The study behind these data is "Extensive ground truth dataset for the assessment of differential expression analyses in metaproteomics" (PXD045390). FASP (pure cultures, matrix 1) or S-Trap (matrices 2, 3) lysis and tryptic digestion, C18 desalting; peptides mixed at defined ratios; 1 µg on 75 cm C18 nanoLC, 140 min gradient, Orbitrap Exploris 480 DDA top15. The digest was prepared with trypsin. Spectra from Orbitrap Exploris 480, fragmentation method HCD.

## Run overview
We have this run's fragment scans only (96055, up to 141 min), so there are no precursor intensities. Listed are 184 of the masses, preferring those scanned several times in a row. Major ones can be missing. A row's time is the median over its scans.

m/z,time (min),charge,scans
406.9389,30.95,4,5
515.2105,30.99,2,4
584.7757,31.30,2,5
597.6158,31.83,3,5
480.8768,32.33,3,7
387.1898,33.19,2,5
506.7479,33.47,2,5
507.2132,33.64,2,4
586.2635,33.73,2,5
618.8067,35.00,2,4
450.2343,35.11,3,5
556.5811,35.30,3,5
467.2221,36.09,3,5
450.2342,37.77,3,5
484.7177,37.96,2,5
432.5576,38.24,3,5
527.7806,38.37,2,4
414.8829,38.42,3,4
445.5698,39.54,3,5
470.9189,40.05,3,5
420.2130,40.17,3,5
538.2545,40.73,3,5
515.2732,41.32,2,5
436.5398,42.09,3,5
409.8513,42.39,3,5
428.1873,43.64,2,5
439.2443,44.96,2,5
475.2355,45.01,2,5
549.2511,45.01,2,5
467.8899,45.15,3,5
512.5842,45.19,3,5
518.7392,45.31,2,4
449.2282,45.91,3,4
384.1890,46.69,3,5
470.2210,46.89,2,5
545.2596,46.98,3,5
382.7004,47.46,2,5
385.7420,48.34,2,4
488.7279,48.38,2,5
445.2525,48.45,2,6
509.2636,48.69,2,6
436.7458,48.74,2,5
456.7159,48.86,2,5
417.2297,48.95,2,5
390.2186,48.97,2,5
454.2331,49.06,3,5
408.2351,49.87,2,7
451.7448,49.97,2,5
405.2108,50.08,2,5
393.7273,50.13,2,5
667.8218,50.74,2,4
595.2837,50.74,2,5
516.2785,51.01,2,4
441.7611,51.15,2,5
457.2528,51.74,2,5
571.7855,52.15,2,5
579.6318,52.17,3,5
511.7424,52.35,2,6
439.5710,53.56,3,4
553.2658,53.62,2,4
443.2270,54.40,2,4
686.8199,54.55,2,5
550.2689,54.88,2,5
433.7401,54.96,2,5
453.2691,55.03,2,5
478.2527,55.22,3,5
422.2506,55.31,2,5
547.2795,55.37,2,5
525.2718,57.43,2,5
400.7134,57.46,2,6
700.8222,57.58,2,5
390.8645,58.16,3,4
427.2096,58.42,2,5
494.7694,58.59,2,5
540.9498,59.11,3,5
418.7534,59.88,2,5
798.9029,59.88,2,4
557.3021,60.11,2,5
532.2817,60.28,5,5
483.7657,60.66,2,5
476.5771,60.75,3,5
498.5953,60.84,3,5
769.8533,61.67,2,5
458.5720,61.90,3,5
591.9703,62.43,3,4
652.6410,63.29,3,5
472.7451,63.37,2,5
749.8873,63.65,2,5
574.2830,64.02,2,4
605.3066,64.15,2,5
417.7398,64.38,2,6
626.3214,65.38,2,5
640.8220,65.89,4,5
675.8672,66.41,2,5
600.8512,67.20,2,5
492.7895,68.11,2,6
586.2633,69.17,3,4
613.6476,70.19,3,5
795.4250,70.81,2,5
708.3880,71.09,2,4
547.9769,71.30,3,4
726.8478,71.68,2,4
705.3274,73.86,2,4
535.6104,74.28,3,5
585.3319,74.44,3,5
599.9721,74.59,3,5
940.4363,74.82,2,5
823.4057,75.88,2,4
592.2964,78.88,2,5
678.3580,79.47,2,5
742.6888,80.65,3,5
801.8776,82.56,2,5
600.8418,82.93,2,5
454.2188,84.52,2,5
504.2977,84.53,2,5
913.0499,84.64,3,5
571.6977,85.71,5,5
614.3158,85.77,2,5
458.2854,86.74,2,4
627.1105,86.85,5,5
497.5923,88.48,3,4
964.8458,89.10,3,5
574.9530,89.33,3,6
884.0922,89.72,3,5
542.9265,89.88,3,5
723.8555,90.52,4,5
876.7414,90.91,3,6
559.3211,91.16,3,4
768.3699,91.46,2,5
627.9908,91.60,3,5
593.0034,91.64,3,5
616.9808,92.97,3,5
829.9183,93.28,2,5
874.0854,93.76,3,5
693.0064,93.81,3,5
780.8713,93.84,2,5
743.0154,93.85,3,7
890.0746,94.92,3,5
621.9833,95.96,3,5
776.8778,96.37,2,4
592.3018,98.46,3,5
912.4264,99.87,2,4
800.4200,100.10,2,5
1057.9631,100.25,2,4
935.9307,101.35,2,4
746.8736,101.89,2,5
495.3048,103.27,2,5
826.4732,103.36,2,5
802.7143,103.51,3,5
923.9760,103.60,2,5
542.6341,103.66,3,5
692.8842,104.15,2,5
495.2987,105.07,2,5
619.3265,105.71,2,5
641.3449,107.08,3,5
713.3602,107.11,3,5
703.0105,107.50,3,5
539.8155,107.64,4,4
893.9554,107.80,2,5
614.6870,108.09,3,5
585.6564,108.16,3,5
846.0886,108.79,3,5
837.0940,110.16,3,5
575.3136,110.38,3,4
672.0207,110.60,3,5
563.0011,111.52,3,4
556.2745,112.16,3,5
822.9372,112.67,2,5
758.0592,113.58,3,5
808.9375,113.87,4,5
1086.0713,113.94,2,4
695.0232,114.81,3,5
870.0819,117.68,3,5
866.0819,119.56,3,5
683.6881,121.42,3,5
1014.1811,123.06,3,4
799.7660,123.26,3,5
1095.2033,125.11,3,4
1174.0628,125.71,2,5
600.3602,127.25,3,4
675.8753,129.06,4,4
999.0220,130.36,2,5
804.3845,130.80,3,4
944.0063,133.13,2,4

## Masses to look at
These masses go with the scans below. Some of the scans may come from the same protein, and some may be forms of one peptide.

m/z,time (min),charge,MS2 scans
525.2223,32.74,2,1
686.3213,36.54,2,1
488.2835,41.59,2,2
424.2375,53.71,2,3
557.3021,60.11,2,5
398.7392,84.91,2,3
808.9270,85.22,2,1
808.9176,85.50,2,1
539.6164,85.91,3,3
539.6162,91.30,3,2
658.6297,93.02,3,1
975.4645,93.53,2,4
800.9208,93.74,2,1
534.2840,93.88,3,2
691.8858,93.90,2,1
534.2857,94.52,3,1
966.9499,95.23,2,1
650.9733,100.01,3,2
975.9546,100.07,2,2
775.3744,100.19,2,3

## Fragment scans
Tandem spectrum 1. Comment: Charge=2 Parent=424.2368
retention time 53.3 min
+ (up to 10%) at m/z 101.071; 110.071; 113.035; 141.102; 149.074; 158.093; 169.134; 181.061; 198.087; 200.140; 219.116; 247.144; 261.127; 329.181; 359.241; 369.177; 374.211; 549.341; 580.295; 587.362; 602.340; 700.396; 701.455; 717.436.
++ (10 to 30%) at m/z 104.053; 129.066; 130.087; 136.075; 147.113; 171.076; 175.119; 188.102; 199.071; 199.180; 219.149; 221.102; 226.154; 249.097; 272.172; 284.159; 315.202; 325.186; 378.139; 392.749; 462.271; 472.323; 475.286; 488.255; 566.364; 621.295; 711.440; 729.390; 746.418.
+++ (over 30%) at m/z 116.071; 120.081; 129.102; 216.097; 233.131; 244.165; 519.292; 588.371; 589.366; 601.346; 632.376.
Interpretation: TNIGFAPK (prob. 99%)
Protein: Universal stress protein (pRL90047, Q1M8K9, Rhizobium johnstonii)
Fragment matches: {"y1": 147.113, "y2": 244.165, "y3": 315.202, "y4": 462.271, "y5": 519.292, "y6": 632.376, "y7": 746.418, "b2": 216.097, "b3": 329.181, "y1-H2O": 129.102, "y1-NH3": 130.087, "y2-H2O": 226.154, "y7-NH3": 729.390, "b2-H2O": 198.087, "b2-NH3": 199.071, "b4-NH3": 369.177, "a2": 188.102, "F immonium": 120.081}

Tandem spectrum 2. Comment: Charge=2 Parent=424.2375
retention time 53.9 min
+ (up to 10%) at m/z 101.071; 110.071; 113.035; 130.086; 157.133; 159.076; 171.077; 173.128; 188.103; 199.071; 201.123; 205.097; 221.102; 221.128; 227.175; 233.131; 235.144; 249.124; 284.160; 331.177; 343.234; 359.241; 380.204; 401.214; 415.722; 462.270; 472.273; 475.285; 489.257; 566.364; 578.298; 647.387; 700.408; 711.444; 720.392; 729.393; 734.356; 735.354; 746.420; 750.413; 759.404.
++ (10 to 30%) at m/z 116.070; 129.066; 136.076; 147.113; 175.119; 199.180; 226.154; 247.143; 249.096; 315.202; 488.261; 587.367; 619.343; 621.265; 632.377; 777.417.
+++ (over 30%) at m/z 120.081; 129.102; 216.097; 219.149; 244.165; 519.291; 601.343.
The same precursor as scan 1. The peaks in common include that scan's b2, y1, y2, y3, y4, y5, y6 and y7.
Interpretation: TNIGFAPK (prob. 99%)
Protein: Universal stress protein (pRL90047, Q1M8K9, Rhizobium johnstonii)
Fragment matches: {"y1": 147.113, "y2": 244.165, "y3": 315.202, "y4": 462.270, "y5": 519.291, "y6": 632.377, "y7": 746.420, "b2": 216.097, "y1-H2O": 129.102, "y1-NH3": 130.086, "y2-H2O": 226.154, "y7-NH3": 729.393, "b2-NH3": 199.071, "a2": 188.103, "precursor-NH3²⁺": 415.722, "F immonium": 120.081}
Probable co-eluting peptide: AGTFEVPK (2+, m/z 424.73): b2 129.066, y3 343.234, y4 472.273, y5 619.343, y6 720.392, y7 777.417

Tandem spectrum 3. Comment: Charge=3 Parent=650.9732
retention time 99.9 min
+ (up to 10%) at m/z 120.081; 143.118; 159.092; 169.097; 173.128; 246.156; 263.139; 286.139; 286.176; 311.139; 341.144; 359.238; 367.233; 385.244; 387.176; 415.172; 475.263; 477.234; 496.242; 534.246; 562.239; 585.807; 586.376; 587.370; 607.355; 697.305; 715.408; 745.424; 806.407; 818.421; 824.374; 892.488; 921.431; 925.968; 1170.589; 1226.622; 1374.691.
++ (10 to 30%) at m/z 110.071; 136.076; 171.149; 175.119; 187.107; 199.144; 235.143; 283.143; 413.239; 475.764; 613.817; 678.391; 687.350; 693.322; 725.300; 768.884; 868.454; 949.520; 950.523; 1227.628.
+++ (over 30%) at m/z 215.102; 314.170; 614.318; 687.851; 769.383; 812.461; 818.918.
Interpretation: ASSSAN(deam)GEEPGADVATFLAR (prob. 75%)
Protein: Universal stress protein (pRL90047, Q1M8K9, Rhizobium johnstonii), if the peptide is right
Fragment matches: {"y1": 175.119, "y2": 246.156, "y3": 359.238, "y5": 607.355, "y6": 678.391, "y8": 892.488, "F immonium": 120.081}

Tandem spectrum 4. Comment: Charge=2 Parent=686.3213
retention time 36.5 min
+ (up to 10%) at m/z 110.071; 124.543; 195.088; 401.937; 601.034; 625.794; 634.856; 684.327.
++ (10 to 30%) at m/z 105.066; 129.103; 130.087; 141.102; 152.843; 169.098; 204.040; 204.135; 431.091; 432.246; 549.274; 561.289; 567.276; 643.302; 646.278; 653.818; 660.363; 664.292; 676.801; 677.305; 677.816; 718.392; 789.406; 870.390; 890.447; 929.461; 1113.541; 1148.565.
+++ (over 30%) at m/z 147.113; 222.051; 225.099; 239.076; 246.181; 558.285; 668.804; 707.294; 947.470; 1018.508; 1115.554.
Interpretation: unknown

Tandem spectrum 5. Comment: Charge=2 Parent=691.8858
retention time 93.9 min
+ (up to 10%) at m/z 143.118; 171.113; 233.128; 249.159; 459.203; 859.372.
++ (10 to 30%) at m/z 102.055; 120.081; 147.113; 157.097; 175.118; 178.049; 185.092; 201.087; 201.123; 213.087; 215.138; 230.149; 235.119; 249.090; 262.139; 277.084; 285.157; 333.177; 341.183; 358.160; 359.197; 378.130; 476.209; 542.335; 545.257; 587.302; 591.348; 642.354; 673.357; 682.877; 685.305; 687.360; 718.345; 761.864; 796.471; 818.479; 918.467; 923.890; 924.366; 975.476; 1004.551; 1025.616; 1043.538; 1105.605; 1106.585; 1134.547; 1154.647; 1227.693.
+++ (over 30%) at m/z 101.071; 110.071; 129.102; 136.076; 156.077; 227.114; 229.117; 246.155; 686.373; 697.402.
Interpretation: VEETKVPLFLAH (prob. 99%)
Protein: Universal stress protein (pRL90047, Q1M8K9, Rhizobium johnstonii)
Fragment matches: {"y1": 156.077, "y2": 227.114, "y6": 697.402, "y7": 796.471, "y9": 1025.616, "y10": 1154.647, "y11²⁺": 642.354, "b2": 229.117, "b3": 358.160, "b4": 459.203, "b5": 587.302, "b6": 686.373, "b11": 1227.693, "a2": 201.123, "precursor-H2O²⁺": 682.877, "internal-PLFLA": 542.335, "E immonium": 102.055, "H immonium": 110.071, "F immonium": 120.081}

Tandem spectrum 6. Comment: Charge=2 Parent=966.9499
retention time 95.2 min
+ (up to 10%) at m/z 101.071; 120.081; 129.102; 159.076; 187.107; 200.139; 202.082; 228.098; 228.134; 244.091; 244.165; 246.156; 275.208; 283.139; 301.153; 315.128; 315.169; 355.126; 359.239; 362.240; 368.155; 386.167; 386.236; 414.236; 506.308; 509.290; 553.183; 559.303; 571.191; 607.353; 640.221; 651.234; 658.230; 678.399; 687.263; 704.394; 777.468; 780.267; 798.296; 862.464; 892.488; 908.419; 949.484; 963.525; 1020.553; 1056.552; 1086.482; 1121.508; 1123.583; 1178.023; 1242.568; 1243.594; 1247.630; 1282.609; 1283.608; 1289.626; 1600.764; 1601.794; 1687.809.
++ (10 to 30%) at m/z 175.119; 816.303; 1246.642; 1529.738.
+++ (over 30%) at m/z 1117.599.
Interpretation: ASSSAN(-nh3)GEEPGADVATFLAR (prob. 70%)
Protein: Universal stress protein (pRL90047, Q1M8K9, Rhizobium johnstonii), if the peptide is right
Fragment matches: {"y1": 175.119, "y2": 246.156, "y3": 359.239, "y4": 506.308, "y5": 607.353, "y6": 678.399, "y7": 777.468, "y8": 892.488, "y9": 963.525, "y10": 1020.553, "y11": 1117.599, "y11²⁺": 559.303, "y12": 1246.642, "y15": 1529.738, "y16": 1600.764, "y17": 1687.809, "b2": 159.076, "b8": 687.263, "b9": 816.303, "b3-H2O": 228.098, "b4-H2O": 315.128, "b5-H2O": 386.167, "b9-H2O": 798.296, "internal-GAD": 244.091, "internal-AN(-nh3)GE": 355.126, "F immonium": 120.081}

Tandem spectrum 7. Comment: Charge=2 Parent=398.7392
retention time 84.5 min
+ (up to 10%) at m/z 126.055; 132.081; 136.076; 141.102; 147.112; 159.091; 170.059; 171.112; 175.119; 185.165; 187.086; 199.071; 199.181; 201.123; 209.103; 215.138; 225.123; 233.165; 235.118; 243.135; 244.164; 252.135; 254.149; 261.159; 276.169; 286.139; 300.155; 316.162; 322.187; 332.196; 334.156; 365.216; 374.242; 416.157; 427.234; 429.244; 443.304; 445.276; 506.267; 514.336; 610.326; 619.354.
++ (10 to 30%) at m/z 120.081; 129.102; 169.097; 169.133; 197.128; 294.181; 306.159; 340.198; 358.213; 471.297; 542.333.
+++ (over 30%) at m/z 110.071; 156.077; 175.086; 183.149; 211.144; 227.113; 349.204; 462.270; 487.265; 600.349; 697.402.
Against scan 5, this peptide measures about 586.29 Da lighter. The peaks in common include that scan's y1, y2 and y6. Moved by the same mass, divided by the ion's charge: that scan's y11²⁺ to 349.204 (y6²⁺ here).
Interpretation: VPLFLAH (prob. 99%)
Protein: Universal stress protein (pRL90047, Q1M8K9, Rhizobium johnstonii)
Fragment matches: {"y1": 156.077, "y2": 227.113, "y3": 340.198, "y4": 487.265, "y5": 600.349, "y6": 697.402, "y6²⁺": 349.204, "b2": 197.128, "y2-H2O": 209.103, "y3-H2O": 322.187, "a2": 169.133, "internal-PL-CO": 183.149, "internal-PL": 211.144, "internal-LF-CO": 233.165, "internal-LF": 261.159, "internal-FLA": 332.196, "internal-PLF": 358.213, "internal-LFL": 374.242, "internal-LFLA": 445.276, "internal-PLFL": 471.297, "internal-PLFLA": 542.333, "H immonium": 110.071, "F immonium": 120.081}

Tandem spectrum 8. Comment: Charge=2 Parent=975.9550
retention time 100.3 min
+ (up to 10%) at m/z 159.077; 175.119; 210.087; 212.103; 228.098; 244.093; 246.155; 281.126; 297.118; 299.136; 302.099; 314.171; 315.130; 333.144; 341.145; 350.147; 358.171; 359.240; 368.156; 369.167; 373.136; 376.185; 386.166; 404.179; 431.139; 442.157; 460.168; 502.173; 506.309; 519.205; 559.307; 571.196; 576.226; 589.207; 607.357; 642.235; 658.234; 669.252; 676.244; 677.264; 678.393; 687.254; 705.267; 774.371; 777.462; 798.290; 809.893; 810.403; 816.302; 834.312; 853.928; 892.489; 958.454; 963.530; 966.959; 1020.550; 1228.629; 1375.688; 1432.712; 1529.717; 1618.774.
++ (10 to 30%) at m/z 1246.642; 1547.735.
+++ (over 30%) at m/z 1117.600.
Interpretation: ASSSAN(deam)GEEPGADVATFLAR (prob. 99%)
Protein: Universal stress protein (pRL90047, Q1M8K9, Rhizobium johnstonii)
Fragment matches: {"y1": 175.119, "y2": 246.155, "y3": 359.240, "y4": 506.309, "y5": 607.357, "y6": 678.393, "y7": 777.462, "y8": 892.489, "y9": 963.530, "y10": 1020.550, "y11": 1117.600, "y11²⁺": 559.307, "y12": 1246.642, "y13": 1375.688, "y14": 1432.712, "y15": 1547.735, "y15²⁺": 774.371, "y16": 1618.774, "y16²⁺": 809.893, "b2": 159.077, "b4": 333.144, "b5": 404.179, "b6": 519.205, "b7": 576.226, "b8": 705.267, "b9": 834.312, "y12-H2O": 1228.629, "y15-H2O": 1529.717, "b3-H2O": 228.098, "b4-H2O": 315.130, "b5-H2O": 386.166, "b6-NH3": 502.173, "b8-H2O": 687.254, "b9-H2O": 816.302, "a5": 376.185, "precursor-H2O²⁺": 966.959, "internal-AN(deam)G": 244.093, "internal-N(deam)GE": 302.099, "internal-PGAD": 341.145, "internal-AN(deam)GE": 373.136, "internal-N(deam)GEE": 431.139}

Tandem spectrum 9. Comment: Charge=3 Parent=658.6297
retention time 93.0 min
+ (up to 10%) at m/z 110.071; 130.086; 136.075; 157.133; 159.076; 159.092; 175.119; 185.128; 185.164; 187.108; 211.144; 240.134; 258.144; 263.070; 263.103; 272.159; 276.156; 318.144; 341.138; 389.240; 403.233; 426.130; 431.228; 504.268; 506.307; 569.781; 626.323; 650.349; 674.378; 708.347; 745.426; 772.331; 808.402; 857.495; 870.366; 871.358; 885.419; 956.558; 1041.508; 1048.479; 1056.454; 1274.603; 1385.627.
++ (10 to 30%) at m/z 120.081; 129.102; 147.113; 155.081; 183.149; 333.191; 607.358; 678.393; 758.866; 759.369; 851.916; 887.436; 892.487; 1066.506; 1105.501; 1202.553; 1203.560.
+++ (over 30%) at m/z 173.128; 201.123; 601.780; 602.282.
Interpretation: ASSSANGEEPGADVATFLAR with an aluminium ion in place of three protons (+23.958 Da) (unlocalised) (prob. 40%)
Protein: Universal stress protein (pRL90047, Q1M8K9, Rhizobium johnstonii), if the peptide is right
Fragment matches: {"y1": 175.119, "y4": 506.307, "y5": 607.358, "y6": 678.393, "y8": 892.487, "b2": 159.076, "F immonium": 120.081}

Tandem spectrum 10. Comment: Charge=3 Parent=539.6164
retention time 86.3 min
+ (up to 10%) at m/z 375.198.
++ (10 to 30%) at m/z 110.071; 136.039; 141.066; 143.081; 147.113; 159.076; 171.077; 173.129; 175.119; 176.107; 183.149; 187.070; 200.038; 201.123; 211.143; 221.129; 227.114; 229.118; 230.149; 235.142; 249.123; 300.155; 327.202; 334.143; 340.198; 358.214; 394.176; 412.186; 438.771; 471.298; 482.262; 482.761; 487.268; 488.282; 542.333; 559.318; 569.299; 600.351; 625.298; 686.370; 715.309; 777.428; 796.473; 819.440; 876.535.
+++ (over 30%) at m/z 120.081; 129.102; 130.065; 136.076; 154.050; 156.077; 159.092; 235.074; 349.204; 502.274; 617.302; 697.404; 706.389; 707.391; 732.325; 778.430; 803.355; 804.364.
Compared with scan 5, the neutral mass is about 234.07 Da heavier. Shared peaks include scan 5's y1, y2, y6 and y7.
Interpretation: SM(ox)VEETKVPLFLAH (prob. 99%)
Protein: Universal stress protein (pRL90047, Q1M8K9, Rhizobium johnstonii)
Fragment matches: {"y1": 156.077, "y2": 227.114, "y3": 340.198, "y4": 487.268, "y5": 600.351, "y6": 697.404, "y6²⁺": 349.204, "y7": 796.473, "b2": 235.074, "b3": 334.143, "b2-CH4SO": 171.077, "b7-H2O": 803.355, "internal-PLF": 358.214, "internal-PLFL": 471.298, "internal-PLFLA": 542.333, "H immonium": 110.071, "F immonium": 120.081}
Probable co-eluting peptide: ADLAFAIAER (2+, m/z 538.79): y1 175.119, b2 187.070, b3 300.155, y3 375.198, y4 488.282, y5 559.318, y6 706.389, y7 777.428

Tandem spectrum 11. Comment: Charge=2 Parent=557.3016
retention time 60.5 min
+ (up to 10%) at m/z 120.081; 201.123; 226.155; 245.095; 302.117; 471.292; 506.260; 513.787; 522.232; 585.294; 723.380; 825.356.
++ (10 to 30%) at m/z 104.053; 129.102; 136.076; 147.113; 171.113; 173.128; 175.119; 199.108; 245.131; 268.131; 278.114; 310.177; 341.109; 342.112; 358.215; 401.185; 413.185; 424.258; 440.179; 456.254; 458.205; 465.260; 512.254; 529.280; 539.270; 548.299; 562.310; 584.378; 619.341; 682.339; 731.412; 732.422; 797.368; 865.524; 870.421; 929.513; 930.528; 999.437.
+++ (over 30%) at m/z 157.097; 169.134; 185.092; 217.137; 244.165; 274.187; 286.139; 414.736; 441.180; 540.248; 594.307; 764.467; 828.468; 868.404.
Interpretation: SPTPM(ox)LINPK (prob. 99%)
Protein: Universal stress protein (pRL90047, Q1M8K9, Rhizobium johnstonii)
Fragment matches: {"y1": 147.113, "y2": 244.165, "y4": 471.292, "y5": 584.378, "y6": 731.412, "y7": 828.468, "y7²⁺": 414.736, "y8": 929.513, "y8²⁺": 465.260, "y9²⁺": 513.787, "b2": 185.092, "b3": 286.139, "y1-H2O": 129.102, "y2-H2O": 226.155, "y7-CH4SO": 764.467, "y8-H2O²⁺": 456.254, "b3-H2O": 268.131, "a2": 157.097, "precursor-H2O²⁺": 548.299, "M immonium": 104.053}
Probable co-eluting peptide: M(ox)LSHGEPGLIINTGSK (3+, m/z 557.29): y5 506.260, y6 619.341, y7 732.422, b8 825.356

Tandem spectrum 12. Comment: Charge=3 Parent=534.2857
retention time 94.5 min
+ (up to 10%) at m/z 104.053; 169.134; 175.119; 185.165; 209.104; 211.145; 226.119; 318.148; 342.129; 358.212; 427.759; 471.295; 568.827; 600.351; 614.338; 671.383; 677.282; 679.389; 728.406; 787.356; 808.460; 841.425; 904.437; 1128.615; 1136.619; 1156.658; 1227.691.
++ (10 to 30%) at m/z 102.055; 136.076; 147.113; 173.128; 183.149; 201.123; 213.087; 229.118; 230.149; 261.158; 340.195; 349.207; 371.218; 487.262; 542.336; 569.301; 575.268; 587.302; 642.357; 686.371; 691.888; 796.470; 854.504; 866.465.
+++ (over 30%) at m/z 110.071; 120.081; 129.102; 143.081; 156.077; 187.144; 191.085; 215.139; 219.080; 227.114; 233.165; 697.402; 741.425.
Compared with scan 10, the neutral mass is about 15.99 Da lighter. Shared peaks include scan 10's y1, y2, y3, y4, y5, y6, y6²⁺ and y7. Moved by the same mass: that scan's b2 to 219.080, b3 to 318.148.
Interpretation: SMVEETKVPLFLAH (prob. 99%)
Protein: Universal stress protein (pRL90047, Q1M8K9, Rhizobium johnstonii)
Fragment matches: {"y1": 156.077, "y2": 227.114, "y3": 340.195, "y4": 487.262, "y5": 600.351, "y6": 697.402, "y6²⁺": 349.207, "y7": 796.470, "y11²⁺": 642.357, "y12²⁺": 691.888, "b2": 219.080, "b3": 318.148, "b6": 677.282, "b8": 904.437, "y2-H2O": 209.104, "y10-H2O²⁺": 568.827, "b7-H2O": 787.356, "a2": 191.085, "internal-PL-CO": 183.149, "internal-VE-CO": 201.123, "internal-PL": 211.145, "internal-VE": 229.118, "internal-TK": 230.149, "internal-LF-CO": 233.165, "internal-LF": 261.158, "internal-PLF": 358.212, "internal-PLFL": 471.295, "internal-PLFLA": 542.336, "E immonium": 102.055, "M immonium": 104.053, "H immonium": 110.071, "F immonium": 120.081}

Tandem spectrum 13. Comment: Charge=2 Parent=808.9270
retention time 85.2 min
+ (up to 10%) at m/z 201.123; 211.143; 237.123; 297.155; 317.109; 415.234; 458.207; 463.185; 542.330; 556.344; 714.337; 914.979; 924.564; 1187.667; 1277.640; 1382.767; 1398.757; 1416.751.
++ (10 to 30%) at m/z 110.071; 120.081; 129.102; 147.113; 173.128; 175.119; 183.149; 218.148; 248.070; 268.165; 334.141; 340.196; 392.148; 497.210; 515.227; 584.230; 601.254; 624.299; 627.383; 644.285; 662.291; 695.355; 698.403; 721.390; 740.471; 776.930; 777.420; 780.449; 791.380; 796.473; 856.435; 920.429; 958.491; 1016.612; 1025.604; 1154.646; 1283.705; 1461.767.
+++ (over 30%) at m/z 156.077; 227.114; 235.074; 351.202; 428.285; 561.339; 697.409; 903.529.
Same neutral mass as scan 10, in a different charge state. Shared peaks include that scan's b2, b3, y1, y2, y3, y6 and y7.
Interpretation: SM(ox)VEETKVPLFLAH (prob. 90%)
Protein: Universal stress protein (pRL90047, Q1M8K9, Rhizobium johnstonii)
Fragment matches: {"y1": 156.077, "y2": 227.114, "y3": 340.196, "y6": 697.409, "y7": 796.473, "y8": 924.564, "y9": 1025.604, "y10": 1154.646, "y11": 1283.705, "y12": 1382.767, "b2": 235.074, "b3": 334.141, "b4": 463.185, "b8": 920.429, "b11": 1277.640, "b13": 1461.767, "b8-CH4SO": 856.435, "internal-PLFLA": 542.330, "H immonium": 110.071, "F immonium": 120.081}

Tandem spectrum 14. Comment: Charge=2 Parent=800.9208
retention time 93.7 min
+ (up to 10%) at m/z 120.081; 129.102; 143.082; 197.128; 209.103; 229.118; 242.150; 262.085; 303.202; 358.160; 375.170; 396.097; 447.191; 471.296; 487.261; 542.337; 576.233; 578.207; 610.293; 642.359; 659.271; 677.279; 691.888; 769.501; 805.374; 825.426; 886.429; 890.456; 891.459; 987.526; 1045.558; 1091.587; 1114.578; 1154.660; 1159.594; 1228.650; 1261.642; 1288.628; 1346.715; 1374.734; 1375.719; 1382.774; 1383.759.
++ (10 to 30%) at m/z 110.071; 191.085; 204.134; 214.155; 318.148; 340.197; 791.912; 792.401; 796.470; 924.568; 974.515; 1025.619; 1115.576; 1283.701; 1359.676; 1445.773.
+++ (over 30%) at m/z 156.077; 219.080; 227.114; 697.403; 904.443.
Same neutral mass as scan 12, at another charge. Recurring here: scan 12's y1, y2, y3, y4, y6, y7, y11²⁺ and y12²⁺.
Interpretation: SMVEETKVPLFLAH (prob. 99%)
Protein: Universal stress protein (pRL90047, Q1M8K9, Rhizobium johnstonii)
Fragment matches: {"y1": 156.077, "y2": 227.114, "y3": 340.197, "y4": 487.261, "y6": 697.403, "y7": 796.470, "y8": 924.568, "y9": 1025.619, "y10": 1154.660, "y11": 1283.701, "y11²⁺": 642.359, "y12": 1382.774, "y12²⁺": 691.888, "b2": 219.080, "b3": 318.148, "b4": 447.191, "b5": 576.233, "b6": 677.279, "b7": 805.374, "b8": 904.443, "b10": 1114.578, "b11": 1261.642, "b12": 1374.734, "b13": 1445.773, "y2-H2O": 209.103, "b6-H2O": 659.271, "b8-H2O": 886.429, "a2": 191.085, "precursor-H2O²⁺": 791.912, "precursor-NH3²⁺": 792.401, "internal-VP": 197.128, "internal-VE": 229.118, "internal-VEE": 358.160, "internal-PLFL": 471.296, "internal-PLFLA": 542.337, "H immonium": 110.071, "F immonium": 120.081}

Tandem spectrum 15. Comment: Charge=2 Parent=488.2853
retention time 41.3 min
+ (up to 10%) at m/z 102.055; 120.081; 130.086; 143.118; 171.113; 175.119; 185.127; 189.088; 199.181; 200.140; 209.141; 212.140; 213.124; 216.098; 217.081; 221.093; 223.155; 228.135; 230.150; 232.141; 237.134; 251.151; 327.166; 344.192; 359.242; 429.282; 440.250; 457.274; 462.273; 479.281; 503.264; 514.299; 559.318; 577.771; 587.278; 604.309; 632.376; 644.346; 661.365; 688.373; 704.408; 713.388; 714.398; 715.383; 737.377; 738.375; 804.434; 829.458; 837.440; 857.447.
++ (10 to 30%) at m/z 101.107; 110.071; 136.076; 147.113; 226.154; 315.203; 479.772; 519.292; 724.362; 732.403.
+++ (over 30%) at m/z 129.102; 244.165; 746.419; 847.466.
Against scan 2, this peptide measures about 128.10 Da heavier. Recurring here: scan 2's y1, y2, y3, y4, y5, y6 and y7. Moved by the same mass: scan 2's b2 to 344.192 (b3 here).
Interpretation: KTNIGFAPK (prob. 99%)
Protein: Universal stress protein (pRL90047, Q1M8K9, Rhizobium johnstonii)
Fragment matches: {"y1": 147.113, "y2": 244.165, "y3": 315.203, "y4": 462.273, "y5": 519.292, "y6": 632.376, "y7": 746.419, "y8": 847.466, "b2": 230.150, "b3": 344.192, "b4": 457.274, "b5": 514.299, "b6": 661.365, "b7": 732.403, "b8": 829.458, "y1-H2O": 129.102, "y1-NH3": 130.086, "y2-H2O": 226.154, "b2-H2O": 212.140, "b2-NH3": 213.124, "b3-NH3": 327.166, "b4-NH3": 440.250, "b6-NH3": 644.346, "b7-H2O": 714.398, "b7-NH3": 715.383, "a1": 101.107, "a4": 429.282, "a7": 704.408, "precursor-H2O²⁺": 479.281, "precursor-NH3²⁺": 479.772, "internal-IG-CO": 143.118, "internal-IG": 171.113, "internal-NI-CO": 200.140, "internal-TN": 216.098, "internal-NI": 228.135, "F immonium": 120.081}

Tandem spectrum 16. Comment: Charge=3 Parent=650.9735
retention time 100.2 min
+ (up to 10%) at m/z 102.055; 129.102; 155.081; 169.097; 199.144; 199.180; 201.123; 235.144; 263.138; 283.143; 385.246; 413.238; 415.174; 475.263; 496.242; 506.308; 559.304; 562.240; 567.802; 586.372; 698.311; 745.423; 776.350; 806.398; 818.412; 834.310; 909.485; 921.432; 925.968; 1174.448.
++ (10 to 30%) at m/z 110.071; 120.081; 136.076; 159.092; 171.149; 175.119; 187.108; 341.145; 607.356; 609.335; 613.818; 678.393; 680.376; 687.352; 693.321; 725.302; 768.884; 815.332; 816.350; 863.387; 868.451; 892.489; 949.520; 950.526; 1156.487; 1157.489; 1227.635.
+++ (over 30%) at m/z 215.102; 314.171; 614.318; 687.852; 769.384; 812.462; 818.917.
The same neutral mass as scan 8, in a different charge state and at about the same time. Recurring here: scan 8's b9, y1, y4, y5, y6, y8 and y11²⁺.
Interpretation: ASSSAN(deam)GEEPGADVATFLAR (prob. 90%)
Protein: Universal stress protein (pRL90047, Q1M8K9, Rhizobium johnstonii)
Fragment matches: {"y1": 175.119, "y4": 506.308, "y5": 607.356, "y6": 678.393, "y8": 892.489, "y11²⁺": 559.304, "b9": 834.310, "b13": 1174.448, "E immonium": 102.055, "F immonium": 120.081}

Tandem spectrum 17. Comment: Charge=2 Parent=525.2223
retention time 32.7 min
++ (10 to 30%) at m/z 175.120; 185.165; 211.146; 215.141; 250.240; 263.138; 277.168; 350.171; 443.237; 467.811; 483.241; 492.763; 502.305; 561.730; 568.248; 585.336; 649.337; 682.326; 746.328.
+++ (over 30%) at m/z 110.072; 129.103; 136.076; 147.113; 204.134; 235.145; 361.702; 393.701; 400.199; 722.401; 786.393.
Interpretation: none found

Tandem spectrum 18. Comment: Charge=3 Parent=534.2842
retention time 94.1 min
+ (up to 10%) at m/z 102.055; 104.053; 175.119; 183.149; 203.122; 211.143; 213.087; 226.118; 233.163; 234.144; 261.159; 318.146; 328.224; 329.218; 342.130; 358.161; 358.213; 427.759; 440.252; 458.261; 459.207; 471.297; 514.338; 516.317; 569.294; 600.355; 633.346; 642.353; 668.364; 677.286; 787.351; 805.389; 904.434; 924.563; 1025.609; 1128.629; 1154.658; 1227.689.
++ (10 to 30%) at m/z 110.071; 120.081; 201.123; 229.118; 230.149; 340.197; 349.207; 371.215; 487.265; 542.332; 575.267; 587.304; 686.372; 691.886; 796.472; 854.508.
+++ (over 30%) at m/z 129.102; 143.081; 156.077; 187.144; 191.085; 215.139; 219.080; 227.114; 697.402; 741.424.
Same neutral mass as scan 14, in a different charge state and at about the same time. Shared peaks include scan 14's y4, y6, y7, y8, y9, y10, y11²⁺ and y12²⁺.
Interpretation: SMVEETKVPLFLAH (prob. 99%)
Protein: Universal stress protein (pRL90047, Q1M8K9, Rhizobium johnstonii)
Fragment matches: {"y1": 156.077, "y2": 227.114, "y3": 340.197, "y4": 487.265, "y5": 600.355, "y6": 697.402, "y6²⁺": 349.207, "y7": 796.472, "y8": 924.563, "y9": 1025.609, "y10": 1154.658, "y11²⁺": 642.353, "y12²⁺": 691.886, "b2": 219.080, "b3": 318.146, "b6": 677.286, "b7": 805.389, "b8": 904.434, "y11-H2O²⁺": 633.346, "a2": 191.085, "internal-PL-CO": 183.149, "internal-VE-CO": 201.123, "internal-PL": 211.143, "internal-VE": 229.118, "internal-TK": 230.149, "internal-LF-CO": 233.163, "internal-LF": 261.159, "internal-TKV": 329.218, "internal-VEE": 358.161, "internal-PLF": 358.213, "internal-ETKV": 458.261, "internal-VEET": 459.207, "internal-PLFL": 471.297, "internal-PLFLA": 542.332, "E immonium": 102.055, "M immonium": 104.053, "H immonium": 110.071, "F immonium": 120.081}
Probable co-eluting peptide: TLLPQLIDR (2+, m/z 534.83): y1 175.119, b2 215.139, b3 328.224, y4 516.317, y6 741.424, y7 854.508

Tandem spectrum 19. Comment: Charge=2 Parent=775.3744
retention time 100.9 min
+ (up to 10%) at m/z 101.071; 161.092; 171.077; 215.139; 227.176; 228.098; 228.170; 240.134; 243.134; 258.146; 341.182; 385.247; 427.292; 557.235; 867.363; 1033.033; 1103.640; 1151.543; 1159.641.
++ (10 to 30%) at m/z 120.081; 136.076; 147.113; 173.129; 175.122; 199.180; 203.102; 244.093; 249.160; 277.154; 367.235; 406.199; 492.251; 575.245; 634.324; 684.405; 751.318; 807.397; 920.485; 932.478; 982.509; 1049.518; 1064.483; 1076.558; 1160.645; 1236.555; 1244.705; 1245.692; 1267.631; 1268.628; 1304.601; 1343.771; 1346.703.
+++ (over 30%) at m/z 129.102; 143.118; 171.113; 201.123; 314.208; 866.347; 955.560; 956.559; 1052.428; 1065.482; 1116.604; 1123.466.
Interpretation: SILLAWDSSDEASR (prob. 99%)
Protein: Universal stress protein (pRL90047, Q1M8K9, Rhizobium johnstonii)
Fragment matches: {"y1": 175.122, "y7": 751.318, "y8": 866.347, "y9": 1052.428, "y10": 1123.466, "y11": 1236.555, "b2": 201.123, "b3": 314.208, "b4": 427.292, "b6": 684.405, "a2": 173.129}
Probable co-eluting peptide: GLSTGADDYVVKPFSTPELVAR (3+, m/z 774.74): b2 171.113, b3 258.146, y10 1116.604, y11 1244.705, y12 1343.771

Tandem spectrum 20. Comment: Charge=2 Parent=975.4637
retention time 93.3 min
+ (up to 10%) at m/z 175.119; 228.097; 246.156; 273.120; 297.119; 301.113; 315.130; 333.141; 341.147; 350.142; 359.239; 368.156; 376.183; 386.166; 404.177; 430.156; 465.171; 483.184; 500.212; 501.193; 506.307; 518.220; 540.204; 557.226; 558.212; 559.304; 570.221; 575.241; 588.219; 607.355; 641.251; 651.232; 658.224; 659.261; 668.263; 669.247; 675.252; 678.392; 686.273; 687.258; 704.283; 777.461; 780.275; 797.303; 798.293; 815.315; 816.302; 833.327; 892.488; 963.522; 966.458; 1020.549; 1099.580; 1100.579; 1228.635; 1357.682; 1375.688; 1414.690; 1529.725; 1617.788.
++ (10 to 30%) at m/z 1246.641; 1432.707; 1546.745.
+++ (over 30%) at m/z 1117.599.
Against scan 8, the neutral mass is about 0.98 Da lighter. Shared peaks include that scan's y8, y9, y10, y11, y11²⁺, y12, y13 and y14. Shifted by that mass: that scan's b6 to 518.220, b7 to 575.241, b8 to 704.283, b9 to 833.327, y15 to 1546.745.
Interpretation: ASSSANGEEPGADVATFLAR (prob. 99%)
Protein: Universal stress protein (pRL90047, Q1M8K9, Rhizobium johnstonii)
Fragment matches: {"y1": 175.119, "y2": 246.156, "y3": 359.239, "y4": 506.307, "y5": 607.355, "y6": 678.392, "y7": 777.461, "y8": 892.488, "y9": 963.522, "y10": 1020.549, "y11": 1117.599, "y11²⁺": 559.304, "y12": 1246.641, "y13": 1375.688, "y14": 1432.707, "y15": 1546.745, "y16": 1617.788, "b4": 333.141, "b5": 404.177, "b6": 518.220, "b7": 575.241, "b8": 704.283, "b9": 833.327, "y11-H2O": 1099.580, "y11-NH3": 1100.579, "y12-H2O": 1228.635, "y13-H2O": 1357.682, "y14-H2O": 1414.690, "y15-NH3": 1529.725, "b3-H2O": 228.097, "b4-H2O": 315.130, "b5-H2O": 386.166, "b6-H2O": 500.212, "b6-NH3": 501.193, "b7-H2O": 557.226, "b7-NH3": 558.212, "b8-H2O": 686.273, "b8-NH3": 687.258, "b9-H2O": 815.315, "b9-NH3": 816.302, "a5": 376.183, "precursor-H2O²⁺": 966.458, "internal-SAN": 273.120, "internal-NGE": 301.113, "internal-PGAD": 341.147, "internal-NGEE": 430.156}

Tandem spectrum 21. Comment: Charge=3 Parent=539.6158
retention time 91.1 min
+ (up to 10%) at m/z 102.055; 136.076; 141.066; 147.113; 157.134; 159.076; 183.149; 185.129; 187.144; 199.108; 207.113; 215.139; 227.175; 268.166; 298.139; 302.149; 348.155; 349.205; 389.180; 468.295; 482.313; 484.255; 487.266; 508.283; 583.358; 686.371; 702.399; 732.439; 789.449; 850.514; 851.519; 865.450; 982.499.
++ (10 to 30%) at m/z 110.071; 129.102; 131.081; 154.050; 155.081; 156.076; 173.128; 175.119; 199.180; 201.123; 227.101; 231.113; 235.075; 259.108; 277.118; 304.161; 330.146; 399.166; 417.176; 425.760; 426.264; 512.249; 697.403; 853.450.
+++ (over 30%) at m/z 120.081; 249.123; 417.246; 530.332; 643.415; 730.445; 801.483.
Same precursor as scan 10, but 5 min later. The peaks in common include scan 10's b2, y1, y4, y6 and y6²⁺.
Interpretation: SM(ox)VEETKVPLFLAH (prob. 90%)
Protein: Universal stress protein (pRL90047, Q1M8K9, Rhizobium johnstonii)
Fragment matches: {"y1": 156.076, "y4": 487.266, "y6": 697.403, "y6²⁺": 349.205, "b2": 235.075, "E immonium": 102.055, "H immonium": 110.071, "F immonium": 120.081}
Probable co-eluting peptide: EFASLIIER (2+, m/z 539.30): y1 175.119, b2 277.118, y2 304.161, b3 348.155, y3 417.246, y4 530.332, y5 643.415, y6 730.445, y7 801.483

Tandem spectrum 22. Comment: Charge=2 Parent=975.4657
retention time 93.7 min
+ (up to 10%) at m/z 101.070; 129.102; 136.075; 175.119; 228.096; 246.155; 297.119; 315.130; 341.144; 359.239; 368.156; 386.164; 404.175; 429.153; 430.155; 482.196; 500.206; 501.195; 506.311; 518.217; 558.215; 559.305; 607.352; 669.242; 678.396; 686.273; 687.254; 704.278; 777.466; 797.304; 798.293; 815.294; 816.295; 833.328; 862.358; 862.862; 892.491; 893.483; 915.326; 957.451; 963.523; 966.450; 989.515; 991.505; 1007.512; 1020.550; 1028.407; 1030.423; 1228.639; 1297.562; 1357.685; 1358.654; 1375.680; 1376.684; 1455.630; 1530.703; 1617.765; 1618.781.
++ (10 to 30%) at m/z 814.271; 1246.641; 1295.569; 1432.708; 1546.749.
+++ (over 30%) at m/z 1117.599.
The same precursor as scan 20 and at about the same time. The peaks in common include scan 20's y10, y11, y11²⁺, y12, y13, y14, y15 and y16.
Interpretation: ASSSANGEEPGADVATFLAR (prob. 99%)
Protein: Universal stress protein (pRL90047, Q1M8K9, Rhizobium johnstonii)
Fragment matches: {"y1": 175.119, "y2": 246.155, "y3": 359.239, "y4": 506.311, "y5": 607.352, "y6": 678.396, "y7": 777.466, "y8": 892.491, "y9": 963.523, "y10": 1020.550, "y11": 1117.599, "y11²⁺": 559.305, "y12": 1246.641, "y13": 1375.680, "y14": 1432.708, "y15": 1546.749, "y16": 1617.765, "b5": 404.175, "b6": 518.217, "b8": 704.278, "b9": 833.328, "y12-H2O": 1228.639, "y13-H2O": 1357.685, "y13-NH3": 1358.654, "b3-H2O": 228.096, "b4-H2O": 315.130, "b5-H2O": 386.164, "b6-H2O": 500.206, "b6-NH3": 501.195, "b7-NH3": 558.215, "b8-H2O": 686.273, "b8-NH3": 687.254, "b9-NH3": 816.295, "precursor-H2O²⁺": 966.450, "internal-PGAD": 341.144, "internal-NGEE": 430.155, "y13+i": 1376.684, "y16+i": 1618.781}

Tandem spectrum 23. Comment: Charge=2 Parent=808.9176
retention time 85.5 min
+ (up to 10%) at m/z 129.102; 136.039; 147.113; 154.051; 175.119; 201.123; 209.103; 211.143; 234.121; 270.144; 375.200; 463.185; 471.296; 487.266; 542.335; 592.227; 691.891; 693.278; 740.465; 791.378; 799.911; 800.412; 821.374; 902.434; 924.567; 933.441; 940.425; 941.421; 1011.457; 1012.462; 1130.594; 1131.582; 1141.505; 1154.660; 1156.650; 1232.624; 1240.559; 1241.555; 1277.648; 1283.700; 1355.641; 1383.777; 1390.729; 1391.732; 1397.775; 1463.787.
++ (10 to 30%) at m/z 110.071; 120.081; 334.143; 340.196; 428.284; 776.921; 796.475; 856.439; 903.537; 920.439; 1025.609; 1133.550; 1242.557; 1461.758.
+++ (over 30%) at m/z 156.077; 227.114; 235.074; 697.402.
Same neutral mass as scan 21, at another charge, but 6 min earlier. Recurring here: scan 21's b2, y1, y4 and y6.
Interpretation: SM(ox)VEETKVPLFLAH (prob. 99%)
Protein: Universal stress protein (pRL90047, Q1M8K9, Rhizobium johnstonii)
Fragment matches: {"y1": 156.077, "y2": 227.114, "y3": 340.196, "y4": 487.266, "y6": 697.402, "y7": 796.475, "y8": 924.567, "y9": 1025.609, "y10": 1154.660, "y11": 1283.700, "y12²⁺": 691.891, "b2": 235.074, "b3": 334.143, "b4": 463.185, "b5": 592.227, "b6": 693.278, "b7": 821.374, "b8": 920.439, "b11": 1277.648, "b12": 1390.729, "b13": 1461.758, "y2-H2O": 209.103, "b3-CH4SO": 270.144, "b8-CH4SO": 856.439, "b8-H2O": 902.434, "b13-CH4SO": 1397.775, "precursor-CH4SO²⁺": 776.921, "precursor-H2O²⁺": 799.911, "precursor-NH3²⁺": 800.412, "internal-PL": 211.143, "internal-PLFL": 471.296, "internal-PLFLA": 542.335, "H immonium": 110.071, "F immonium": 120.081, "b12+i": 1391.732}

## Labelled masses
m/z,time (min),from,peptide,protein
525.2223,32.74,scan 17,no label,-
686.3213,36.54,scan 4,no label,-
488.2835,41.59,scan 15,KTNIGFAPK,Universal stress protein (Q1M8K9)
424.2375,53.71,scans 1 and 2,TNIGFAPK,Universal stress protein (Q1M8K9)
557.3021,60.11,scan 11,SPTPM(ox)LINPK,Universal stress protein (Q1M8K9)
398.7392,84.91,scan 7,VPLFLAH,Universal stress protein (Q1M8K9)
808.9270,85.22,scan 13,SM(ox)VEETKVPLFLAH,Universal stress protein (Q1M8K9)
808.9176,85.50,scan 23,SM(ox)VEETKVPLFLAH,Universal stress protein (Q1M8K9)
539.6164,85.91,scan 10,SM(ox)VEETKVPLFLAH,Universal stress protein (Q1M8K9)
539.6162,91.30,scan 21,SM(ox)VEETKVPLFLAH,Universal stress protein (Q1M8K9)
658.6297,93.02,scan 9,ASSSANGEEPGADVATFLAR with an aluminium ion in place of three protons (+23.958 Da); the site is not settled (only a guess),"Universal stress protein (Q1M8K9), if the peptide is right"
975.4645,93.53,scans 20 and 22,ASSSANGEEPGADVATFLAR,Universal stress protein (Q1M8K9)
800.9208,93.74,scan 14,SMVEETKVPLFLAH,Universal stress protein (Q1M8K9)
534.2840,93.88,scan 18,SMVEETKVPLFLAH,Universal stress protein (Q1M8K9)
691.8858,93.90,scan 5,VEETKVPLFLAH,Universal stress protein (Q1M8K9)
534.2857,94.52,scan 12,SMVEETKVPLFLAH,Universal stress protein (Q1M8K9)
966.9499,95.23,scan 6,ASSSAN(-nh3)GEEPGADVATFLAR (uncertain),"Universal stress protein (Q1M8K9), if the peptide is right"
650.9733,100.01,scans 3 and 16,ASSSAN(deam)GEEPGADVATFLAR,Universal stress protein (Q1M8K9)
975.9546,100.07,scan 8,ASSSAN(deam)GEEPGADVATFLAR,Universal stress protein (Q1M8K9)
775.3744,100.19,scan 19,SILLAWDSSDEASR,Universal stress protein (Q1M8K9)

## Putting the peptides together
- Scans 1, 2, 5, 7, 8, 10, 11, 12, 13, 14, 15, 16, 18, 19, 20, 21, 22 and 23: 8 peptides of Universal stress protein (pRL90047, Q1M8K9, Rhizobium johnstonii). These scans cover residues 135-167, 191-210 and 264-277 of its 277 residues. Scans 3, 6 and 9 may belong here too.